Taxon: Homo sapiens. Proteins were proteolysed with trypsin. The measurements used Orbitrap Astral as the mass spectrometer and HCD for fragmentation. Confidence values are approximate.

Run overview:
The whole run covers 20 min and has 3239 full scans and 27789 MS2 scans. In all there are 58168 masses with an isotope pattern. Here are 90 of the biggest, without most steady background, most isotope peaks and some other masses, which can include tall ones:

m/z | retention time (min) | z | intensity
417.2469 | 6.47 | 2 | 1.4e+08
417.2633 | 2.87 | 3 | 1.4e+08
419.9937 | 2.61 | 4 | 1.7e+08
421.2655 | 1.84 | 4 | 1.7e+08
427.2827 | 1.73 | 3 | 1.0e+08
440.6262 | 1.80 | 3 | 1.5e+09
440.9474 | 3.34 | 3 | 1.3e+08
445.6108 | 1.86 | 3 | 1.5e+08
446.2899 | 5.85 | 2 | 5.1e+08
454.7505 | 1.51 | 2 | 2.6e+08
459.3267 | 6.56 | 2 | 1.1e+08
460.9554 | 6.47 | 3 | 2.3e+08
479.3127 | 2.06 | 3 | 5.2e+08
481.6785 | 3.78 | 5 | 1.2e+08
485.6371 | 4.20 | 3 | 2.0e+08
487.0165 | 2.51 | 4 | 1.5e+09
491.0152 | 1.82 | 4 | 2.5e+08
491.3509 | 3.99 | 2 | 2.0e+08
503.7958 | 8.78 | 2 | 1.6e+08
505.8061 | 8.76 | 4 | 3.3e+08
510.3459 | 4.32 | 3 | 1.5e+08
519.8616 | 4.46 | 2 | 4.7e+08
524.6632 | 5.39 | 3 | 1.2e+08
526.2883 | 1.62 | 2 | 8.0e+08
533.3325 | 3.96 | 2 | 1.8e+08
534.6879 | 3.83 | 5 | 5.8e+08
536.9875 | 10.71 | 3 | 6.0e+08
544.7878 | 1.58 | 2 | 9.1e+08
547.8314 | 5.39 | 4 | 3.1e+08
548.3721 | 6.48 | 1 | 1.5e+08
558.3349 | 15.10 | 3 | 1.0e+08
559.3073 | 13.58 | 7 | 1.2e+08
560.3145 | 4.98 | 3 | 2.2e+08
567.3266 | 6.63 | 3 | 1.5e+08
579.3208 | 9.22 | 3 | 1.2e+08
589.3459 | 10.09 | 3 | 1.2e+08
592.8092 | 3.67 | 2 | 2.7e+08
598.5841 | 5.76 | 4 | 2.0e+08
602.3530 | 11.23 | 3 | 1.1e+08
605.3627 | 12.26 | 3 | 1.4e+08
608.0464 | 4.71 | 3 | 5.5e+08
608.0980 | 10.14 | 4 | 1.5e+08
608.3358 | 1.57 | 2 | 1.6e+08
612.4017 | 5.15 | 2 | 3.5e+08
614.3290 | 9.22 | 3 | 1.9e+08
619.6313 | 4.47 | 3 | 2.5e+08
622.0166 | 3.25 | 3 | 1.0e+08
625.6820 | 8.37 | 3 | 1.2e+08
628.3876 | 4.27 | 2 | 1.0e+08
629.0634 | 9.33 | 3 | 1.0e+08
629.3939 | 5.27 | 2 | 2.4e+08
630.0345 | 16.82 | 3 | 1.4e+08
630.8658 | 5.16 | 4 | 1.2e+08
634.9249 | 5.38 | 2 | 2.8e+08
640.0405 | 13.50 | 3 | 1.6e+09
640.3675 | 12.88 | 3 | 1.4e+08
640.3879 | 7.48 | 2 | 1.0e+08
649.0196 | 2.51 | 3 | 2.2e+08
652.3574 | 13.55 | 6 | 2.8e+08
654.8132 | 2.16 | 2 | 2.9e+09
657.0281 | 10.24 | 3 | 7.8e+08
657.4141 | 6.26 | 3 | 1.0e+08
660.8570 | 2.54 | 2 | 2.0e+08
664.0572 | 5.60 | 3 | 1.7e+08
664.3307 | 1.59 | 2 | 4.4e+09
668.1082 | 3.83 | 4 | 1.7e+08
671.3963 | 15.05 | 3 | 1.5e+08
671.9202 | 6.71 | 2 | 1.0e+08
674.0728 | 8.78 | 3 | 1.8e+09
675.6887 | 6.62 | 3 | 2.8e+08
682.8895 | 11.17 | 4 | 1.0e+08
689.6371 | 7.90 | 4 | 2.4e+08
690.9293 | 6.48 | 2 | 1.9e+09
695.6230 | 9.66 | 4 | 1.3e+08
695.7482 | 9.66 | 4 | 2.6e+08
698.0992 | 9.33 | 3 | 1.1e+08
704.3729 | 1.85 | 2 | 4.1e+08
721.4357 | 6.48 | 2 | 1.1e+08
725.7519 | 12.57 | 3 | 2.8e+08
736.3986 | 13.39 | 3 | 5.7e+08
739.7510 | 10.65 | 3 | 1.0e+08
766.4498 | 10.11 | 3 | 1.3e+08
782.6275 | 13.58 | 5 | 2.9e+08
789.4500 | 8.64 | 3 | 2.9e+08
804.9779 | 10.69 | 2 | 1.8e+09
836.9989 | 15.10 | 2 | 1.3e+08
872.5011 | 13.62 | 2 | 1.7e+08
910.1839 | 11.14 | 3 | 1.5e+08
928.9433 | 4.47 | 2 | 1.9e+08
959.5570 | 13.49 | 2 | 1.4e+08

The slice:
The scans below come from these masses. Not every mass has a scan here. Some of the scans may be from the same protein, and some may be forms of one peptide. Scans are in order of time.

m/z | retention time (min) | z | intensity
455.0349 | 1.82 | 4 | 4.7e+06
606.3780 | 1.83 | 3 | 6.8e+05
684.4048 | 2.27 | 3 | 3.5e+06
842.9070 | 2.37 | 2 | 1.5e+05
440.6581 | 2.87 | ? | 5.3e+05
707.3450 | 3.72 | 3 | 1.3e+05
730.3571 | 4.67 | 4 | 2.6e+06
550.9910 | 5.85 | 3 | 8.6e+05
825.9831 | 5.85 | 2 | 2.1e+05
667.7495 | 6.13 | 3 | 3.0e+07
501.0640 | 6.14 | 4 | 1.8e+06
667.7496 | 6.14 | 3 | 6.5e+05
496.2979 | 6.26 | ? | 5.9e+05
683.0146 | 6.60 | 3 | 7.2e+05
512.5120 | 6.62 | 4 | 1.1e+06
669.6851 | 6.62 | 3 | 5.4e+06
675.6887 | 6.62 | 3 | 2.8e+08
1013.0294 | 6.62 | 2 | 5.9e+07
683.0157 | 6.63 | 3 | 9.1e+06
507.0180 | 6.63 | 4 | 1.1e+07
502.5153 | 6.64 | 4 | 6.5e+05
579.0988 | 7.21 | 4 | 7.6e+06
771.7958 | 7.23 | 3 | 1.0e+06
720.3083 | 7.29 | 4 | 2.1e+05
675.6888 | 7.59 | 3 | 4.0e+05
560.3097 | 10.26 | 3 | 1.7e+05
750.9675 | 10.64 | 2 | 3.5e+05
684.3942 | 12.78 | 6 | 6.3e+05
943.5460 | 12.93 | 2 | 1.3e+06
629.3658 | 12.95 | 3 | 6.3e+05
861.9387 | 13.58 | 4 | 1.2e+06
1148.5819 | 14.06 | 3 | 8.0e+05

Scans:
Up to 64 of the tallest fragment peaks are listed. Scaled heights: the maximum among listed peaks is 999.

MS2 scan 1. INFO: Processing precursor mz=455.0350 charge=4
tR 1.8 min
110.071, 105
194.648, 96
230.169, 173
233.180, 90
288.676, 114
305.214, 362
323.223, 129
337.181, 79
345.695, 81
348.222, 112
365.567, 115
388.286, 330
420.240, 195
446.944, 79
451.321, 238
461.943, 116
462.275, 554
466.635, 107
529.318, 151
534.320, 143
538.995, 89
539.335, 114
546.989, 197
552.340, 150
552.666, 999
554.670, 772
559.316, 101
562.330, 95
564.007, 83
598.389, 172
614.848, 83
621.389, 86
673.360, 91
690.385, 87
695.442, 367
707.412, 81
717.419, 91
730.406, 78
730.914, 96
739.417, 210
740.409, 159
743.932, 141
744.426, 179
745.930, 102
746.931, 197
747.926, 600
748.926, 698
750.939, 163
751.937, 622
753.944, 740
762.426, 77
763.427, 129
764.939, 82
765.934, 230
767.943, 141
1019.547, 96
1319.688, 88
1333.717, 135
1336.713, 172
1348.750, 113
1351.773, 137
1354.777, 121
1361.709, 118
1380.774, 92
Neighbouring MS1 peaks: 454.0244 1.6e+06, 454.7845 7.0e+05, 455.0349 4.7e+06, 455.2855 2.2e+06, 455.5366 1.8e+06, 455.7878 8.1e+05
Plausible peptides: {"(+304.21)-DRNK(+304.21)PFK(+304.21)": 0.90}
From: Peptidyl-prolyl cis-trans isomerase FKBP1A (FKBP1A, P62942) (or a close relative)
Ions assigned:
288.676: b2++
305.214: intact tag
337.181: b3-NH3++
345.695: b3++
348.222: y3++
420.240: b1
451.321: y1
466.635: y6+++
559.316: b2-NH3
598.389: y2
621.389: y5++
673.360: b3-NH3
690.385: b3
695.442: y3

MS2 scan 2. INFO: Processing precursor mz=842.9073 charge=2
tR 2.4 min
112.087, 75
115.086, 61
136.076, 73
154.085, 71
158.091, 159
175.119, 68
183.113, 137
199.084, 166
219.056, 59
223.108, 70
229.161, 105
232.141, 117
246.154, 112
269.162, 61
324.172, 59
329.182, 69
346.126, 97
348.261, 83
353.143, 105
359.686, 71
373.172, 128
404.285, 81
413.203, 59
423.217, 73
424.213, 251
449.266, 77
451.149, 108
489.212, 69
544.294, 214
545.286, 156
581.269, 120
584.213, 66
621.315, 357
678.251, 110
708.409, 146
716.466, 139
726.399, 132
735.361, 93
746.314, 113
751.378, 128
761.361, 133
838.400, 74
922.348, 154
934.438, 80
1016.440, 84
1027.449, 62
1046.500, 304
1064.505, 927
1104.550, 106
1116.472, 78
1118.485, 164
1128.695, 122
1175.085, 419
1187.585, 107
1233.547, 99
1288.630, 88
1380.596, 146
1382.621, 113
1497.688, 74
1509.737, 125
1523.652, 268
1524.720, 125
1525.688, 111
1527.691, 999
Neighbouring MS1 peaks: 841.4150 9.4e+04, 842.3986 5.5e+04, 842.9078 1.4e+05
Plausible peptides: {"(+304.21)-SGGDPESVAGEYGR": 0.99}
From: Eukaryotic translation initiation factor 3 subunit L (EIF3L, Q9Y262)
Ions assigned:
112.087: imm R-NH3
136.076: imm Y
158.091: y1-NH3
175.119: y1
232.141: y2
413.203: internal PESV
449.266: b2
581.269: y5
621.315: b4
751.378: y7
838.400: y8
934.438: b7
1046.500: y10-H2O
1064.505: y10
1104.550: b9

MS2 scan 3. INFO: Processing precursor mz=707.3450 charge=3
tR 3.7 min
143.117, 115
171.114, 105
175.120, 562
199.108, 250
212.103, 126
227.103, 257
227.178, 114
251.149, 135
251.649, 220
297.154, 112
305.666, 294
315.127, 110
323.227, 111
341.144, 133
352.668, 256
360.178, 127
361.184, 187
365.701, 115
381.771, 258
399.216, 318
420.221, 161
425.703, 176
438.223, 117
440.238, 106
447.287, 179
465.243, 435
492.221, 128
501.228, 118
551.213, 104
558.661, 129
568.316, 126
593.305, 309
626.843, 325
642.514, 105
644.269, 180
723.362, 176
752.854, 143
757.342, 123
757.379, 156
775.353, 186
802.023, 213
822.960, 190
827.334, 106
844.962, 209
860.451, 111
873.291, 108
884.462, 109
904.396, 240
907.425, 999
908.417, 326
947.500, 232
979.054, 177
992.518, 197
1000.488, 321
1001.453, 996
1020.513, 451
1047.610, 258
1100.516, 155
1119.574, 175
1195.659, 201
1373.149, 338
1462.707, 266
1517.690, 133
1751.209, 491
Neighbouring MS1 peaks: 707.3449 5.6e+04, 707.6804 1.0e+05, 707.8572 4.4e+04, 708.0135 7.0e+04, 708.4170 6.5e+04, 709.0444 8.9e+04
Plausible peptides: {"(+304.21)-C(+57.02)QQEGLVPEGGVEEER": 0.99}
From: F-box only protein 2 (FBXO2, Q9UK22)
Ions assigned:
175.120: y1
315.127: internal QEG
341.144: internal PEGG
465.243: b1
492.221: y9-H2O++
501.228: y9++
593.305: b2
757.342: y7-H2O
775.353: y7
904.396: y8
907.425: b5
992.518: a6
1001.453: y9
1020.513: b6
1100.516: y10
1119.574: b7

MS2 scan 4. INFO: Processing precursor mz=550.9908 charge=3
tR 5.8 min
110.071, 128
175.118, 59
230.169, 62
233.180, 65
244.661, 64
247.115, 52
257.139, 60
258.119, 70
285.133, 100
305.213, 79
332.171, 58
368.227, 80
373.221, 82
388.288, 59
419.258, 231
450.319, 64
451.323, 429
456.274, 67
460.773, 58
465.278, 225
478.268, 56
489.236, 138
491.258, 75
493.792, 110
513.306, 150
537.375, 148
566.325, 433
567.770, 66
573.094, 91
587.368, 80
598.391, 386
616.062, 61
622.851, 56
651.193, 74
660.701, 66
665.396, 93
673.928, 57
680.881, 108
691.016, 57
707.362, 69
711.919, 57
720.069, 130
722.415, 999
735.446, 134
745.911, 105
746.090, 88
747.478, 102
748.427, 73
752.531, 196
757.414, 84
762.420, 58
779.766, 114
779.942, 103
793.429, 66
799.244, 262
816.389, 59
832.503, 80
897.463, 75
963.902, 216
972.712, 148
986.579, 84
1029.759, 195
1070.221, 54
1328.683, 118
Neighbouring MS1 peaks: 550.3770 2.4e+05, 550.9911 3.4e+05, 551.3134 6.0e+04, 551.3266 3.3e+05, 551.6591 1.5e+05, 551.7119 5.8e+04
Plausible peptides: {"(+304.21)-NFVGPPHFK(+304.21)": 0.99}
From: Cytoplasmic FMR1-interacting protein 2 (CYFIP2, Q96F07)
Ions assigned:
110.071: imm H
257.139: internal HF-CO
285.133: internal HF
305.213: intact tag
332.171: internal PPH
368.227: y3++
419.258: b1
451.323: y1
465.278: y5++
493.792: y6++
566.325: b2
598.391: y2
665.396: b3
722.415: b4
735.446: y3
832.503: y4
986.579: y6

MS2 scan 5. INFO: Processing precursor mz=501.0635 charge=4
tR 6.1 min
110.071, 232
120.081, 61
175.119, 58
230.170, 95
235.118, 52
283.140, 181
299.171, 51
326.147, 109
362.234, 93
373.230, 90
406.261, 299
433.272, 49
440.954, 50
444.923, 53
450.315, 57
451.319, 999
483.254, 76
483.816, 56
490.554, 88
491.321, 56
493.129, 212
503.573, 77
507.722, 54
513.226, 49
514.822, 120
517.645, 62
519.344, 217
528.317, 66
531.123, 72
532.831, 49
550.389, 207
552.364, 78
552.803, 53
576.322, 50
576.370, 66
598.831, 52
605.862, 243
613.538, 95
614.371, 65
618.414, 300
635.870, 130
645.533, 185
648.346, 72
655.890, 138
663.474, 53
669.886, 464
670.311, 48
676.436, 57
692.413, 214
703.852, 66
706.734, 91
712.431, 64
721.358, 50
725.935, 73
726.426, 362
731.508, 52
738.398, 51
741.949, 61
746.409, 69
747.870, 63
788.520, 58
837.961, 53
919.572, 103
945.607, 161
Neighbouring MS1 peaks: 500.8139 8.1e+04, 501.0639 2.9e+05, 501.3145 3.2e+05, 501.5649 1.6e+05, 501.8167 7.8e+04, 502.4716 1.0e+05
Plausible peptides: {"(+304.21)-TIVITSHPGQIVK(+304.21)": 0.99}
From: DnaJ homolog subfamily A member 1 (DNAJA1, P31689)
Ions assigned:
110.071: imm H
235.118: internal HP
283.140: internal PGQ
299.171: internal GQI
326.147: internal TSH
406.261: b1
451.319: y1
519.344: b2
550.389: y2
605.862: b9++
618.414: b3
635.870: y9++
663.474: y3
669.886: b10++
692.413: y10++
726.426: b11++
731.508: b4
741.949: y11++
919.572: b6
945.607: y6

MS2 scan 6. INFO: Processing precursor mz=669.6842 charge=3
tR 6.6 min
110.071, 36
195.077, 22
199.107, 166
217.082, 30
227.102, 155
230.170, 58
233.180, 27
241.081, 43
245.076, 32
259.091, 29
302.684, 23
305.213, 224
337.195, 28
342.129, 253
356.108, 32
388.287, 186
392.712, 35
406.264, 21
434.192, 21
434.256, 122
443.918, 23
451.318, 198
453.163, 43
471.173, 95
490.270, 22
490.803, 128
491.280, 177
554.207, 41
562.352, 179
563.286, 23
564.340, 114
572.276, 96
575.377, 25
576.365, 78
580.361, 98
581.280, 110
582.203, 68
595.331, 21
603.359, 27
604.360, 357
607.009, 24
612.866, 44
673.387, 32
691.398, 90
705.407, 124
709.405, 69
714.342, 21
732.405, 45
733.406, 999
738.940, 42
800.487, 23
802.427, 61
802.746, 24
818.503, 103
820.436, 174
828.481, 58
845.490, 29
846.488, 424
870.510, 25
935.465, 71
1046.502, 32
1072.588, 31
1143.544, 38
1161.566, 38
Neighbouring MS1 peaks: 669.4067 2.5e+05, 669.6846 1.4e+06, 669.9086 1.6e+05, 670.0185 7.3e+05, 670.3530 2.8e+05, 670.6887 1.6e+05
Plausible peptides: {"(+304.21)-EGLELPEDE(-18.01)EEK(+304.21)": 0.60, "(+304.21)-EGLELPEDEE(-18.01)EK(+304.21)": 0.25}
From: Heat shock protein HSP 90-alpha (HSP90AA1, P07900) (or a close relative)
Ions assigned (best match):
199.107: internal PE-CO
217.082: internal ED-CO
227.102: internal PE
241.081: internal E(-18.01)E
245.076: internal ED
259.091: internal EE
305.213: intact tag
342.129: internal PED
356.108: internal EDE(-18.01)
406.264: a1
434.256: b1
451.318: y1
453.163: internal PEDE(-18.01)
491.280: b2
562.352: y2-H2O
572.276: y7-H2O++
576.365: a3
580.361: y2
581.280: y7++
582.203: internal PEDE(-18.01)E
604.360: b3
691.398: y3-H2O
705.407: a4
709.405: y3
733.406: b4
802.427: y4-H2O
820.436: y4
828.481: b5-H2O
846.488: b5
935.465: y5
1046.502: y6-H2O
1072.588: b7
1143.544: y7-H2O
1161.566: y7

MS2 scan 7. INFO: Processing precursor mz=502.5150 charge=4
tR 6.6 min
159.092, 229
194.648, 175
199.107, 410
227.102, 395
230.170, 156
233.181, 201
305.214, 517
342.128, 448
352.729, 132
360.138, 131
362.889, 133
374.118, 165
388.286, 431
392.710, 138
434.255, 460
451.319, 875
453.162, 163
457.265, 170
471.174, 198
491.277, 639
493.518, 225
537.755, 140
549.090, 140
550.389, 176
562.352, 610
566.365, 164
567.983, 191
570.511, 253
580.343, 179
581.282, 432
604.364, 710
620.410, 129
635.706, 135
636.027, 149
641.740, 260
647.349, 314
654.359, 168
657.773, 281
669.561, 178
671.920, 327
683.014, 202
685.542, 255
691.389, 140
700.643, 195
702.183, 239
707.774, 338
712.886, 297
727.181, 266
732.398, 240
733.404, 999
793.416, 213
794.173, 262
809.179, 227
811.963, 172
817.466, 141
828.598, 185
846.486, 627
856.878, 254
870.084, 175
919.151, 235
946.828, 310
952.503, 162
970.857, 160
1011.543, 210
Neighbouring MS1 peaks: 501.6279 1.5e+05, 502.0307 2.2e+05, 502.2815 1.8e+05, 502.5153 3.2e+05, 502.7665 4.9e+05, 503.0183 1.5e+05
Plausible peptides: {"(+304.21)-EGLELPEDEEE(-18.01)K(+304.21)": 0.65, "(+304.21)-EGLELPEDEE(-18.01)EK(+304.21)": 0.05, "(+304.21)-EGLELPED(-18.01)EEEK(+304.21)": 0.05}
From: Heat shock protein HSP 90-alpha (HSP90AA1, P07900) (or a close relative), if the peptide is right
Ions assigned (best match):
305.214: intact tag
342.128: internal PED
374.118: internal EDE
434.255: b1
451.319: y1
471.174: internal PEDE
491.277: b2
562.352: y2
581.282: y7++
604.364: b3
691.389: y3
733.404: b4
846.486: b5

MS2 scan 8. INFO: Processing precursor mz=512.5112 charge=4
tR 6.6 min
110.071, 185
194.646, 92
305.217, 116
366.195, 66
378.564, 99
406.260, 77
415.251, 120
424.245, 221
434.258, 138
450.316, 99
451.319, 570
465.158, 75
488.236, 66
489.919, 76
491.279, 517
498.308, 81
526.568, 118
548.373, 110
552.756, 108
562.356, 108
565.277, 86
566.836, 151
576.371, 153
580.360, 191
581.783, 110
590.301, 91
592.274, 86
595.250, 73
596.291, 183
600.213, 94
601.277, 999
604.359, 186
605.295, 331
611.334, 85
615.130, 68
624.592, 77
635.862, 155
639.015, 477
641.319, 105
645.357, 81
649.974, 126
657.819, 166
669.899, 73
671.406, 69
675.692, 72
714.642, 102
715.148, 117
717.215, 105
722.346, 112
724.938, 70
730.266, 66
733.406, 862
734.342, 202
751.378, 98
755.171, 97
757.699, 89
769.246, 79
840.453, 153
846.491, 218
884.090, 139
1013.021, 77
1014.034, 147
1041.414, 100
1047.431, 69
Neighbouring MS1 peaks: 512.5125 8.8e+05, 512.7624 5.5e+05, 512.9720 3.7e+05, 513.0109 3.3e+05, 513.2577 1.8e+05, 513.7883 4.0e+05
Plausible peptides: {"(+304.21)-EGLELPEDEEEK(+304.21) with a sodium ion in place of a proton (+21.982 Da); the site is not settled": 0.90}
From: Heat shock protein HSP 90-alpha (HSP90AA1, P07900) (or a close relative)
Ions assigned:
305.217: intact tag
366.195: y3++
406.260: a1
434.258: b1
451.319: y1
488.236: y5++
491.279: b2
552.756: y6++
562.356: y2-H2O
576.371: a3
580.360: y2
592.274: y7-H2O++
601.277: y7++
604.359: b3
657.819: y8++
722.346: y9++
733.406: b4
846.491: b5

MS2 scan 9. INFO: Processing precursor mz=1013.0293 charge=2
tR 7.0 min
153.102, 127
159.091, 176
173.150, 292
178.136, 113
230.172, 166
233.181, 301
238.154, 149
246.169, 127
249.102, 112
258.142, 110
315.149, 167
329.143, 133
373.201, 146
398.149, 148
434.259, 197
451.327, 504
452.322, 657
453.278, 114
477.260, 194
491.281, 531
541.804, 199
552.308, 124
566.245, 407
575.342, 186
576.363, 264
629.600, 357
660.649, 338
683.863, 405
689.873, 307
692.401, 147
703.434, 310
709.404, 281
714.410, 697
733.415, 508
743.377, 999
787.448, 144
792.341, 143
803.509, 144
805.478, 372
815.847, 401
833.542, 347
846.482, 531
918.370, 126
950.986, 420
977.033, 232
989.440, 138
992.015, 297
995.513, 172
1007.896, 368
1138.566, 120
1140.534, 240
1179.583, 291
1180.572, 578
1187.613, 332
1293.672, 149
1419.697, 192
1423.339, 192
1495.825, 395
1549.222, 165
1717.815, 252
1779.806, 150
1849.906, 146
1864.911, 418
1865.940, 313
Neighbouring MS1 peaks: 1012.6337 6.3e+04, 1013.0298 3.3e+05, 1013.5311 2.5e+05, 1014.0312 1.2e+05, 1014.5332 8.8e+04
Against scan 8, this peptide measures about 21.97 Da lighter. Shared peaks include that scan's b1, b2, b4, b5 and y1.
Plausible peptides: {"(+304.21)-EGLELPEDEEEK(+304.21)": 0.99}
From: Heat shock protein HSP 90-alpha (HSP90AA1, P07900) (or a close relative)
Ions assigned:
434.259: b1
451.327: y1
491.281: b2
576.363: a3
709.404: y3
733.415: b4
846.482: b5
1179.583: y7
1187.613: b8

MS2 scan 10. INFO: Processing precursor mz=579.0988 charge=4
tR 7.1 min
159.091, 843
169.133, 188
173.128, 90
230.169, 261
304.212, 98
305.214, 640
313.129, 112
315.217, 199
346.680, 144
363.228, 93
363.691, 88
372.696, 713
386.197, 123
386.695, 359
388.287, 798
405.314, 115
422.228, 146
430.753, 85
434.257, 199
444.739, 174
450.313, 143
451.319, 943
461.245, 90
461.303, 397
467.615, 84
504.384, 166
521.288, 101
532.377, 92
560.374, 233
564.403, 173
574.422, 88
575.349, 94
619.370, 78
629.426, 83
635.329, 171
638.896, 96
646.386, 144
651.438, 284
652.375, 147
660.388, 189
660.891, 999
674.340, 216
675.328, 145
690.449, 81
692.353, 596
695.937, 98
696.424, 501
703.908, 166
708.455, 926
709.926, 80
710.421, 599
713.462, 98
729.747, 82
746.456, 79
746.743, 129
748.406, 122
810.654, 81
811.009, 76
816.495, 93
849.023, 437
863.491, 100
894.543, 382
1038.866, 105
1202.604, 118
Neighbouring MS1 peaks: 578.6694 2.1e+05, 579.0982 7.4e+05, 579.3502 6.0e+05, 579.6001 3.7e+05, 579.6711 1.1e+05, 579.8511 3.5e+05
Plausible peptides: {"(+304.21)-ESNGPVK(+304.21)VWGSIK(+304.21)": 0.99}
From: Superoxide dismutase [Cu-Zn] (SOD1, P00441)
Ions assigned:
159.091: imm W
305.214: intact tag
434.257: b1
451.319: y1
504.384: internal VK(+304.21)-CO
521.288: b2
532.377: internal VK(+304.21)
564.403: y2
629.426: internal PVK(+304.21)
635.329: b3
651.438: y3
652.375: b7-NH3++
660.891: b7++
674.340: b4-H2O
675.328: b4-NH3
690.449: y4-H2O
692.353: b4
708.455: y4
710.421: b8++
713.462: y7++
894.543: y5

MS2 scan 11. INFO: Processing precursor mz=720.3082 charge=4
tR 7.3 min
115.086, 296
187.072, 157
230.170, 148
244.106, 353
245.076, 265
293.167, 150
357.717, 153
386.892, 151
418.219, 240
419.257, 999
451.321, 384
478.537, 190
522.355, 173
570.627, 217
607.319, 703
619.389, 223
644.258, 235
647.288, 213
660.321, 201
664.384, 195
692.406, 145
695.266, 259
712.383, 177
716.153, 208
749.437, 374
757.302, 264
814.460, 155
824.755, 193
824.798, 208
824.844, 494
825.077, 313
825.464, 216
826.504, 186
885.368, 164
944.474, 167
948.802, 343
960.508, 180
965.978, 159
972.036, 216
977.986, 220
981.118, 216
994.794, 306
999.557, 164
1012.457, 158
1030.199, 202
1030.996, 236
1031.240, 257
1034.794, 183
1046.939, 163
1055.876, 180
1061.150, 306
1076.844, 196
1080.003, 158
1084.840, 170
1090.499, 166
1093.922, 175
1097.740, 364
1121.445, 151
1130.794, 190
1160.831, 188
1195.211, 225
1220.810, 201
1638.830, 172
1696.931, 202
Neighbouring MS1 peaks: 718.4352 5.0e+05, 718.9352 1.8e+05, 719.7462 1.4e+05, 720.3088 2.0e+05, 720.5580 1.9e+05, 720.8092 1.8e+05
Plausible peptides: {"(+304.21)-NPC(+57.02)GEEDLEGWC(+57.02)DVEHGGDGWR": 0.60}
From: F-box only protein 2 (FBXO2, Q9UK22), if the peptide is right
Ions assigned:
418.219: y3
419.257: b1
644.258: y11++
647.288: y6
757.302: y13-NH3++
1012.457: y9

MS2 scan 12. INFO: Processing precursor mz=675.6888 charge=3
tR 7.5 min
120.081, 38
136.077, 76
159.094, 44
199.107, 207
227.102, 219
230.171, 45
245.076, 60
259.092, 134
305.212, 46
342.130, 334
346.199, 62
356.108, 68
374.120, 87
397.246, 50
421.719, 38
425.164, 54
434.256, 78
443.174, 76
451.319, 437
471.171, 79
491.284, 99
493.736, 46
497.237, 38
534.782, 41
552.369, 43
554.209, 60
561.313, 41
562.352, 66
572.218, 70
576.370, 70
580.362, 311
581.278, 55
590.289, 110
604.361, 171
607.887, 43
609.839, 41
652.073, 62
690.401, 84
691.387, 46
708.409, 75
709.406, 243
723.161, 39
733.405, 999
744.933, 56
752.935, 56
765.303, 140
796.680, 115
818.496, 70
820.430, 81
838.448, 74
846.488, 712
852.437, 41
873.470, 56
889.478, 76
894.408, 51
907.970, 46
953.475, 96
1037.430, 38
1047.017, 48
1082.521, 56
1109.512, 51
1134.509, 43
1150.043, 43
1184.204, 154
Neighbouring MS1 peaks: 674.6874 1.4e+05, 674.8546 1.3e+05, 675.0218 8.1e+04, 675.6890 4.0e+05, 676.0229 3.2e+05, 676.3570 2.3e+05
The same neutral mass as scan 9, in a different charge state. The peaks in common include scan 9's b1, b4, b5, y1 and y3.
Plausible peptides: {"(+304.21)-EGLELPEDEEEK(+304.21)": 0.99}
From: Heat shock protein HSP 90-alpha (HSP90AA1, P07900) (or a close relative)
Ions assigned:
199.107: internal PE-CO
227.102: internal PE
245.076: internal ED
259.092: internal EE
305.212: intact tag
342.130: internal PED
346.199: y3-H2O++
356.108: internal EDE-H2O
374.120: internal EDE
434.256: b1
451.319: y1
471.171: internal PEDE
562.352: y2-H2O
576.370: a3
580.362: y2
581.278: y7-H2O++
590.289: y7++
604.361: b3
709.406: y3
733.405: b4
818.496: a5
820.430: y4-H2O
838.448: y4
846.488: b5
953.475: y5
1082.521: y6

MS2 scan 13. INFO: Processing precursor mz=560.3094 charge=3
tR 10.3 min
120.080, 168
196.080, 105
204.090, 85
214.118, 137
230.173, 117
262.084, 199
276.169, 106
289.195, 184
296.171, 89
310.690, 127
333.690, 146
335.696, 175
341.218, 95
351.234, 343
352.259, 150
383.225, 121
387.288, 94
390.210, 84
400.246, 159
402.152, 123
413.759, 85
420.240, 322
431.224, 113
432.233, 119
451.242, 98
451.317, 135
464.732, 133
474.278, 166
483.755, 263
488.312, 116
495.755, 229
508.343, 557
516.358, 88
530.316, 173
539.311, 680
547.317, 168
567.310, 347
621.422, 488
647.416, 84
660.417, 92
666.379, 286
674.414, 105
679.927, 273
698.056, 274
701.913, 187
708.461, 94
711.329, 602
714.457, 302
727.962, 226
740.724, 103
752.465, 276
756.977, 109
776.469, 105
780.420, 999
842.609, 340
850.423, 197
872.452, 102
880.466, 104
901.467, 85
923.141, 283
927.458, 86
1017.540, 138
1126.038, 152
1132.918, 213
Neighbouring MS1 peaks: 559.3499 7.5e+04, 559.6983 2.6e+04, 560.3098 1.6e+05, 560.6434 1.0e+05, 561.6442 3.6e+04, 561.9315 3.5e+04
Plausible peptides: {"(+304.21)-DFVNM(+15.99)MLGK(+304.21)": 0.98}
From: Allograft inflammatory factor 1-like (AIF1L, Q9BQI0)
Ions assigned:
120.080: imm F
420.240: b1
451.317: y1
508.343: y2
539.311: a2
567.310: b2
621.422: y3
666.379: b3
752.465: y4
780.420: b4
927.458: b5

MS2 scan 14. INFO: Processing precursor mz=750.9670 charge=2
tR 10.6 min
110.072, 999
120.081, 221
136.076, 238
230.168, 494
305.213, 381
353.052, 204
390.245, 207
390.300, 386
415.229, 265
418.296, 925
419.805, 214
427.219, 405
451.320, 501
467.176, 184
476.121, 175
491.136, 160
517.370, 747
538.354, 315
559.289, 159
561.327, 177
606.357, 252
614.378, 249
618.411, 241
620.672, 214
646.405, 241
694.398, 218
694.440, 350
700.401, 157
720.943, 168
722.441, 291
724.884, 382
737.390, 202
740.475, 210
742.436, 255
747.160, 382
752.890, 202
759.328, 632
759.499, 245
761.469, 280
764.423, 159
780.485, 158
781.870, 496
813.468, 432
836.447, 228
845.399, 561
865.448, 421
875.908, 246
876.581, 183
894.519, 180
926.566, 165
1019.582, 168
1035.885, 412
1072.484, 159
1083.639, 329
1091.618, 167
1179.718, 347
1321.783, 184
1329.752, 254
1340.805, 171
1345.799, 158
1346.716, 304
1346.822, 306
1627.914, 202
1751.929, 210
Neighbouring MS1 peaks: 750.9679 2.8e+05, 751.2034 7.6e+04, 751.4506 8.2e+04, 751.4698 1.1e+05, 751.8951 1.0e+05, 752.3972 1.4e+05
Plausible peptides: {"(+304.21)-LVELGFSK(+304.21)": 0.98}
From: Ribonucleoside-diphosphate reductase subunit M2 B (RRM2B, Q7LG56)
Ions assigned:
120.081: imm F
305.213: intact tag
390.300: a1
418.296: b1
451.320: y1
517.370: b2
538.354: y2
618.411: a3
646.405: b3
742.436: y4
759.499: b4
1083.639: y7

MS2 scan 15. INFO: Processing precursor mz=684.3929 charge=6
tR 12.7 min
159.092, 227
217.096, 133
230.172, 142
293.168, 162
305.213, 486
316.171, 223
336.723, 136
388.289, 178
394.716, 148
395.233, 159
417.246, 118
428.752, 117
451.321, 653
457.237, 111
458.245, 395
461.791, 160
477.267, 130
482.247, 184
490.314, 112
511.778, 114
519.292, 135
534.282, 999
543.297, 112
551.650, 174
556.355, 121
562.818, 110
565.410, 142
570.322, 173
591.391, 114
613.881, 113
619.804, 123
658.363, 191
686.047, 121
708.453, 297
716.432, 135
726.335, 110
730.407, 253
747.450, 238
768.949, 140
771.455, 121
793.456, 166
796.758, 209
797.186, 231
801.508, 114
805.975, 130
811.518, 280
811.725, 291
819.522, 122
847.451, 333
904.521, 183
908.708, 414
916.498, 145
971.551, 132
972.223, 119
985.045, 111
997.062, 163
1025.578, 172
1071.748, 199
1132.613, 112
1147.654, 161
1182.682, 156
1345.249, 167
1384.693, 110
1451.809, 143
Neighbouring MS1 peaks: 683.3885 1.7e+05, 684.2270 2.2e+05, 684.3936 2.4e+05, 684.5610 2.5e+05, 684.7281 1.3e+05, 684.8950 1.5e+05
Plausible peptides: {"(+304.21)-GDGPVQGIINFEQK(+304.21)ESNGPVK(+304.21)VWGSIK(+304.21) at M+1": 0.35, "(+304.21)-GDGPVQGIINFEQK(+304.21)ESN(+0.98)GPVK(+304.21)VWGSIK(+304.21)": 0.15, "(+304.21)-GDGPVQGIIN(+0.98)FEQK(+304.21)ESNGPVK(+304.21)VWGSIK(+304.21)": 0.05}
From: Superoxide dismutase [Cu-Zn] (SOD1, P00441), if the peptide is right
Ions assigned (best match):
159.092: imm W
305.213: intact tag
451.321: y1
477.267: b2
534.282: b3
708.453: y4
730.407: b5
811.518: y9++

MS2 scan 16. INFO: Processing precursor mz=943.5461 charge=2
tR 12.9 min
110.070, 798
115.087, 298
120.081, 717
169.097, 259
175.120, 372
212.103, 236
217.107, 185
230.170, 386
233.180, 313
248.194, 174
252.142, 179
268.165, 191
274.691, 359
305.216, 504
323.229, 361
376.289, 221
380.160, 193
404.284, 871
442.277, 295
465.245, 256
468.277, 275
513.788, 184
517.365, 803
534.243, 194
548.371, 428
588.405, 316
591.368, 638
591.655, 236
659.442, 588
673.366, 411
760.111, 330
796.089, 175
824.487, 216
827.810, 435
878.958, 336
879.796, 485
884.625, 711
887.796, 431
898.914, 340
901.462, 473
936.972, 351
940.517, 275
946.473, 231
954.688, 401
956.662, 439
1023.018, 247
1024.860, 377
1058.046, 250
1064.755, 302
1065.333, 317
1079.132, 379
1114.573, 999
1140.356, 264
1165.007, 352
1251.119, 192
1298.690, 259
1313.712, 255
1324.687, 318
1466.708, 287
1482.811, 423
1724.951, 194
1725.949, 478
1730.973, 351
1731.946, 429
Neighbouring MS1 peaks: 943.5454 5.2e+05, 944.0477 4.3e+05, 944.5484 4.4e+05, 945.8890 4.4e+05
Plausible peptides: {"(+304.21)-VLAALPAAELVQAC(+57.02)R": 0.99}
From: F-box only protein 2 (FBXO2, Q9UK22)
Ions assigned:
175.120: y1
305.216: intact tag
376.289: a1
404.284: b1
517.365: b2
534.243: y4
588.405: b3
659.442: b4
946.473: y8
1114.573: y10
1298.690: y12
1482.811: y14

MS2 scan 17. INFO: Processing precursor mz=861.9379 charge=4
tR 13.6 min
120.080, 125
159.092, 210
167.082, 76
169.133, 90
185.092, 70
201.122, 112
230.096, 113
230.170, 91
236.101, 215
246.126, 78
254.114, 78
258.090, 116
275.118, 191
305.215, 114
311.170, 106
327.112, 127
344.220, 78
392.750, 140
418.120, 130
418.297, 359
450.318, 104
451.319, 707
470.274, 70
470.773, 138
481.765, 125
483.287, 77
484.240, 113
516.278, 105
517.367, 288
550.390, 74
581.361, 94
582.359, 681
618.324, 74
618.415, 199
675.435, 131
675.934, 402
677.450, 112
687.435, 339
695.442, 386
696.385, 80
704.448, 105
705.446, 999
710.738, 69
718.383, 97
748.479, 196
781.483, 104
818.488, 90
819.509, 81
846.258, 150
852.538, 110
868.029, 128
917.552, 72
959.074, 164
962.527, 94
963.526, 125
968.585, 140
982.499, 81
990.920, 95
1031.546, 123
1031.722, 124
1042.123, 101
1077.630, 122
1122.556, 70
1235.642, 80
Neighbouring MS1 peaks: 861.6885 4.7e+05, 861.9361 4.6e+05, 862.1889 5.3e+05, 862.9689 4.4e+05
Plausible peptides: {"(+304.21)-LVTSPC(+57.02)C(+57.02)IVTSTYGWTAN(+0.98)M(+15.99)ERIMK(+304.21) at M+1": 0.85}
From: Heat shock protein HSP 90-alpha (HSP90AA1, P07900)
Ions assigned:
159.092: imm W
167.082: internal SP-H2O
185.092: internal SP
201.122: internal VT
230.096: internal PC(+57.02)-CO
258.090: internal PC(+57.02)
305.215: intact tag
418.120: internal PC(+57.02)C(+57.02)
418.297: b1
451.319: y1
517.367: b2
582.359: y2
618.415: b3
677.450: a4
687.435: b4-H2O
695.442: y3
705.446: b4
962.527: b6
963.526: b6 13C
1122.556: b7
1235.642: b8

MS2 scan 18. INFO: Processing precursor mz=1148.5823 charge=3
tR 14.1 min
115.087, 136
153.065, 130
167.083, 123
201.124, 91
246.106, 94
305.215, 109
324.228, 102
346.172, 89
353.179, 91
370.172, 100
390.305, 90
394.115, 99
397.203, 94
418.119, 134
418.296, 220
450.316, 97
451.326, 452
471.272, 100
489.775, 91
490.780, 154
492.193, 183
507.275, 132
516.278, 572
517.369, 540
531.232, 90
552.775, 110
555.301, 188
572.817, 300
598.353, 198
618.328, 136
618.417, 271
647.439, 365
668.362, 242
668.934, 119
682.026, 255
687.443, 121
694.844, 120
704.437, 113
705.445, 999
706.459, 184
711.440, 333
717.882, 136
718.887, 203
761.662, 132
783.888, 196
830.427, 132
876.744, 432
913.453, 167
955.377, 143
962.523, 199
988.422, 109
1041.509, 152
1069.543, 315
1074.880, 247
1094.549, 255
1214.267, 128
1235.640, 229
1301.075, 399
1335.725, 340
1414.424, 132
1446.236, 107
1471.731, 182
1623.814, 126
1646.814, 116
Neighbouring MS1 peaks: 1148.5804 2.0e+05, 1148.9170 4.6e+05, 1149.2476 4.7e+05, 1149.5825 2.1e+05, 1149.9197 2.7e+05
Plausible peptides: {"(+304.21)-LVTSPC(+57.02)C(+57.02)IVTSTYGWTAN(+0.98)MERIM(+15.99)K(+304.21)": 0.80, "(+304.21)-LVTSPC(+57.02)C(+57.02)IVTSTYGWTANMERIM(+15.99)K(+304.21) at M+1": 0.10}
From: Heat shock protein HSP 90-alpha (HSP90AA1, P07900)
Ions assigned (best match):
305.215: intact tag
390.305: a1
418.119: internal PC(+57.02)C(+57.02)
418.296: b1
451.326: y1
517.369: b2
555.301: y6-H2O++
598.353: y2
618.417: b3
647.439: y3-CH4SO
687.443: b4-H2O
705.445: b4
711.440: y3
962.523: b6
1235.640: b8
1623.814: b12

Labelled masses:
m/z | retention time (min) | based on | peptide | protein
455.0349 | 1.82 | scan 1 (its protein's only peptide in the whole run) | (+304.21)-DRNK(+304.21)PFK(+304.21) | FKBP1A (or a close relative) (rests on one peptide)
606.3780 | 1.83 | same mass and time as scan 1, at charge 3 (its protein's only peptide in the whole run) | (+304.21)-DRNK(+304.21)PFK(+304.21) | FKBP1A (or a close relative) (rests on one peptide)
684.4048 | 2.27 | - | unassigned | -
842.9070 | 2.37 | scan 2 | (+304.21)-SGGDPESVAGEYGR | EIF3L
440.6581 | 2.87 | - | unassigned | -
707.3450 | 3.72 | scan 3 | (+304.21)-C(+57.02)QQEGLVPEGGVEEER | FBXO2
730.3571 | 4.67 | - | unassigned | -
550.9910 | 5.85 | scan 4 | (+304.21)-NFVGPPHFK(+304.21) | CYFIP2
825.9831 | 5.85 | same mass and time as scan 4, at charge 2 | (+304.21)-NFVGPPHFK(+304.21) | CYFIP2
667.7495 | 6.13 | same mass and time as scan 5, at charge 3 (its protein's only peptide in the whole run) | (+304.21)-TIVITSHPGQIVK(+304.21) | DNAJA1 (rests on one peptide)
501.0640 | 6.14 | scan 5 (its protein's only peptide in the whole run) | (+304.21)-TIVITSHPGQIVK(+304.21) | DNAJA1 (rests on one peptide)
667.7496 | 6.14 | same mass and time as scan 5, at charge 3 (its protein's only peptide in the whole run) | (+304.21)-TIVITSHPGQIVK(+304.21) | DNAJA1 (rests on one peptide)
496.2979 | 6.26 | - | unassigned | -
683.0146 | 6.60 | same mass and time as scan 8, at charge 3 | (+304.21)-EGLELPEDEEEK(+304.21) with a sodium ion in place of a proton (+21.982 Da); the site is not settled | HSP90AA1 (or a close relative)
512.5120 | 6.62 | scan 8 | (+304.21)-EGLELPEDEEEK(+304.21) with a sodium ion in place of a proton (+21.982 Da) (unlocalised) | HSP90AA1 (or a close relative)
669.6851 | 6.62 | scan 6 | (+304.21)-EGLELPEDE(-18.01)EEK(+304.21) (site uncertain) | HSP90AA1 (or a close relative)
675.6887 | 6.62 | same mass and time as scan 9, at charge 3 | (+304.21)-EGLELPEDEEEK(+304.21) | HSP90AA1 (or a close relative)
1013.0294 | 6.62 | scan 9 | (+304.21)-EGLELPEDEEEK(+304.21) | HSP90AA1 (or a close relative)
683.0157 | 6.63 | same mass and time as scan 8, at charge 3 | (+304.21)-EGLELPEDEEEK(+304.21) with a sodium ion in place of a proton (+21.982 Da); the site is not settled | HSP90AA1 (or a close relative)
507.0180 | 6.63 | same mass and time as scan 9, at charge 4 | (+304.21)-EGLELPEDEEEK(+304.21) | HSP90AA1 (or a close relative)
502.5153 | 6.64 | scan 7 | (+304.21)-EGLELPEDEEE(-18.01)K(+304.21) (uncertain) | HSP90AA1 (or a close relative), if the peptide is right
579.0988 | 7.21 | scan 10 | (+304.21)-ESNGPVK(+304.21)VWGSIK(+304.21) | SOD1
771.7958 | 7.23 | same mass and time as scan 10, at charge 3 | (+304.21)-ESNGPVK(+304.21)VWGSIK(+304.21) | SOD1
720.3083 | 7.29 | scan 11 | (+304.21)-NPC(+57.02)GEEDLEGWC(+57.02)DVEHGGDGWR (uncertain) | FBXO2, if the peptide is right
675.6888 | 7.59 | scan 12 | (+304.21)-EGLELPEDEEEK(+304.21) | HSP90AA1 (or a close relative)
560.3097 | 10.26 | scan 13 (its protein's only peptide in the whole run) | (+304.21)-DFVNM(+15.99)MLGK(+304.21) | AIF1L (rests on one peptide)
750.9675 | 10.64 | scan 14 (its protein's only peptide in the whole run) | (+304.21)-LVELGFSK(+304.21) | RRM2B (rests on one peptide)
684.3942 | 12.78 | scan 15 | (+304.21)-GDGPVQGIINFEQK(+304.21)ESNGPVK(+304.21)VWGSIK(+304.21) at M+1 (only a guess) | SOD1, if the peptide is right
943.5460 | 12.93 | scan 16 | (+304.21)-VLAALPAAELVQAC(+57.02)R | FBXO2
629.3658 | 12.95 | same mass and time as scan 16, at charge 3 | (+304.21)-VLAALPAAELVQAC(+57.02)R | FBXO2
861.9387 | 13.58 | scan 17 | (+304.21)-LVTSPC(+57.02)C(+57.02)IVTSTYGWTAN(+0.98)M(+15.99)ERIMK(+304.21) at M+1 | HSP90AA1
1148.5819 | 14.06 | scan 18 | (+304.21)-LVTSPC(+57.02)C(+57.02)IVTSTYGWTAN(+0.98)MERIM(+15.99)K(+304.21) (uncertain) | HSP90AA1

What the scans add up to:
- Scans 3 and 16: 2 peptides of F-box only protein 2 (FBXO2, Q9UK22). These scans cover residues 58-72 and 92-107 of its 296 residues. Scan 11 may belong here too.
- Scans 6, 8, 9, 12, 17 and 18: 2 peptides of Heat shock protein HSP 90-alpha (HSP90AA1, P07900). These scans cover residues 547-558 and 592-615 of its 732 residues. 1 of the peptides could also come from a close relative. Scan 7 may belong here too.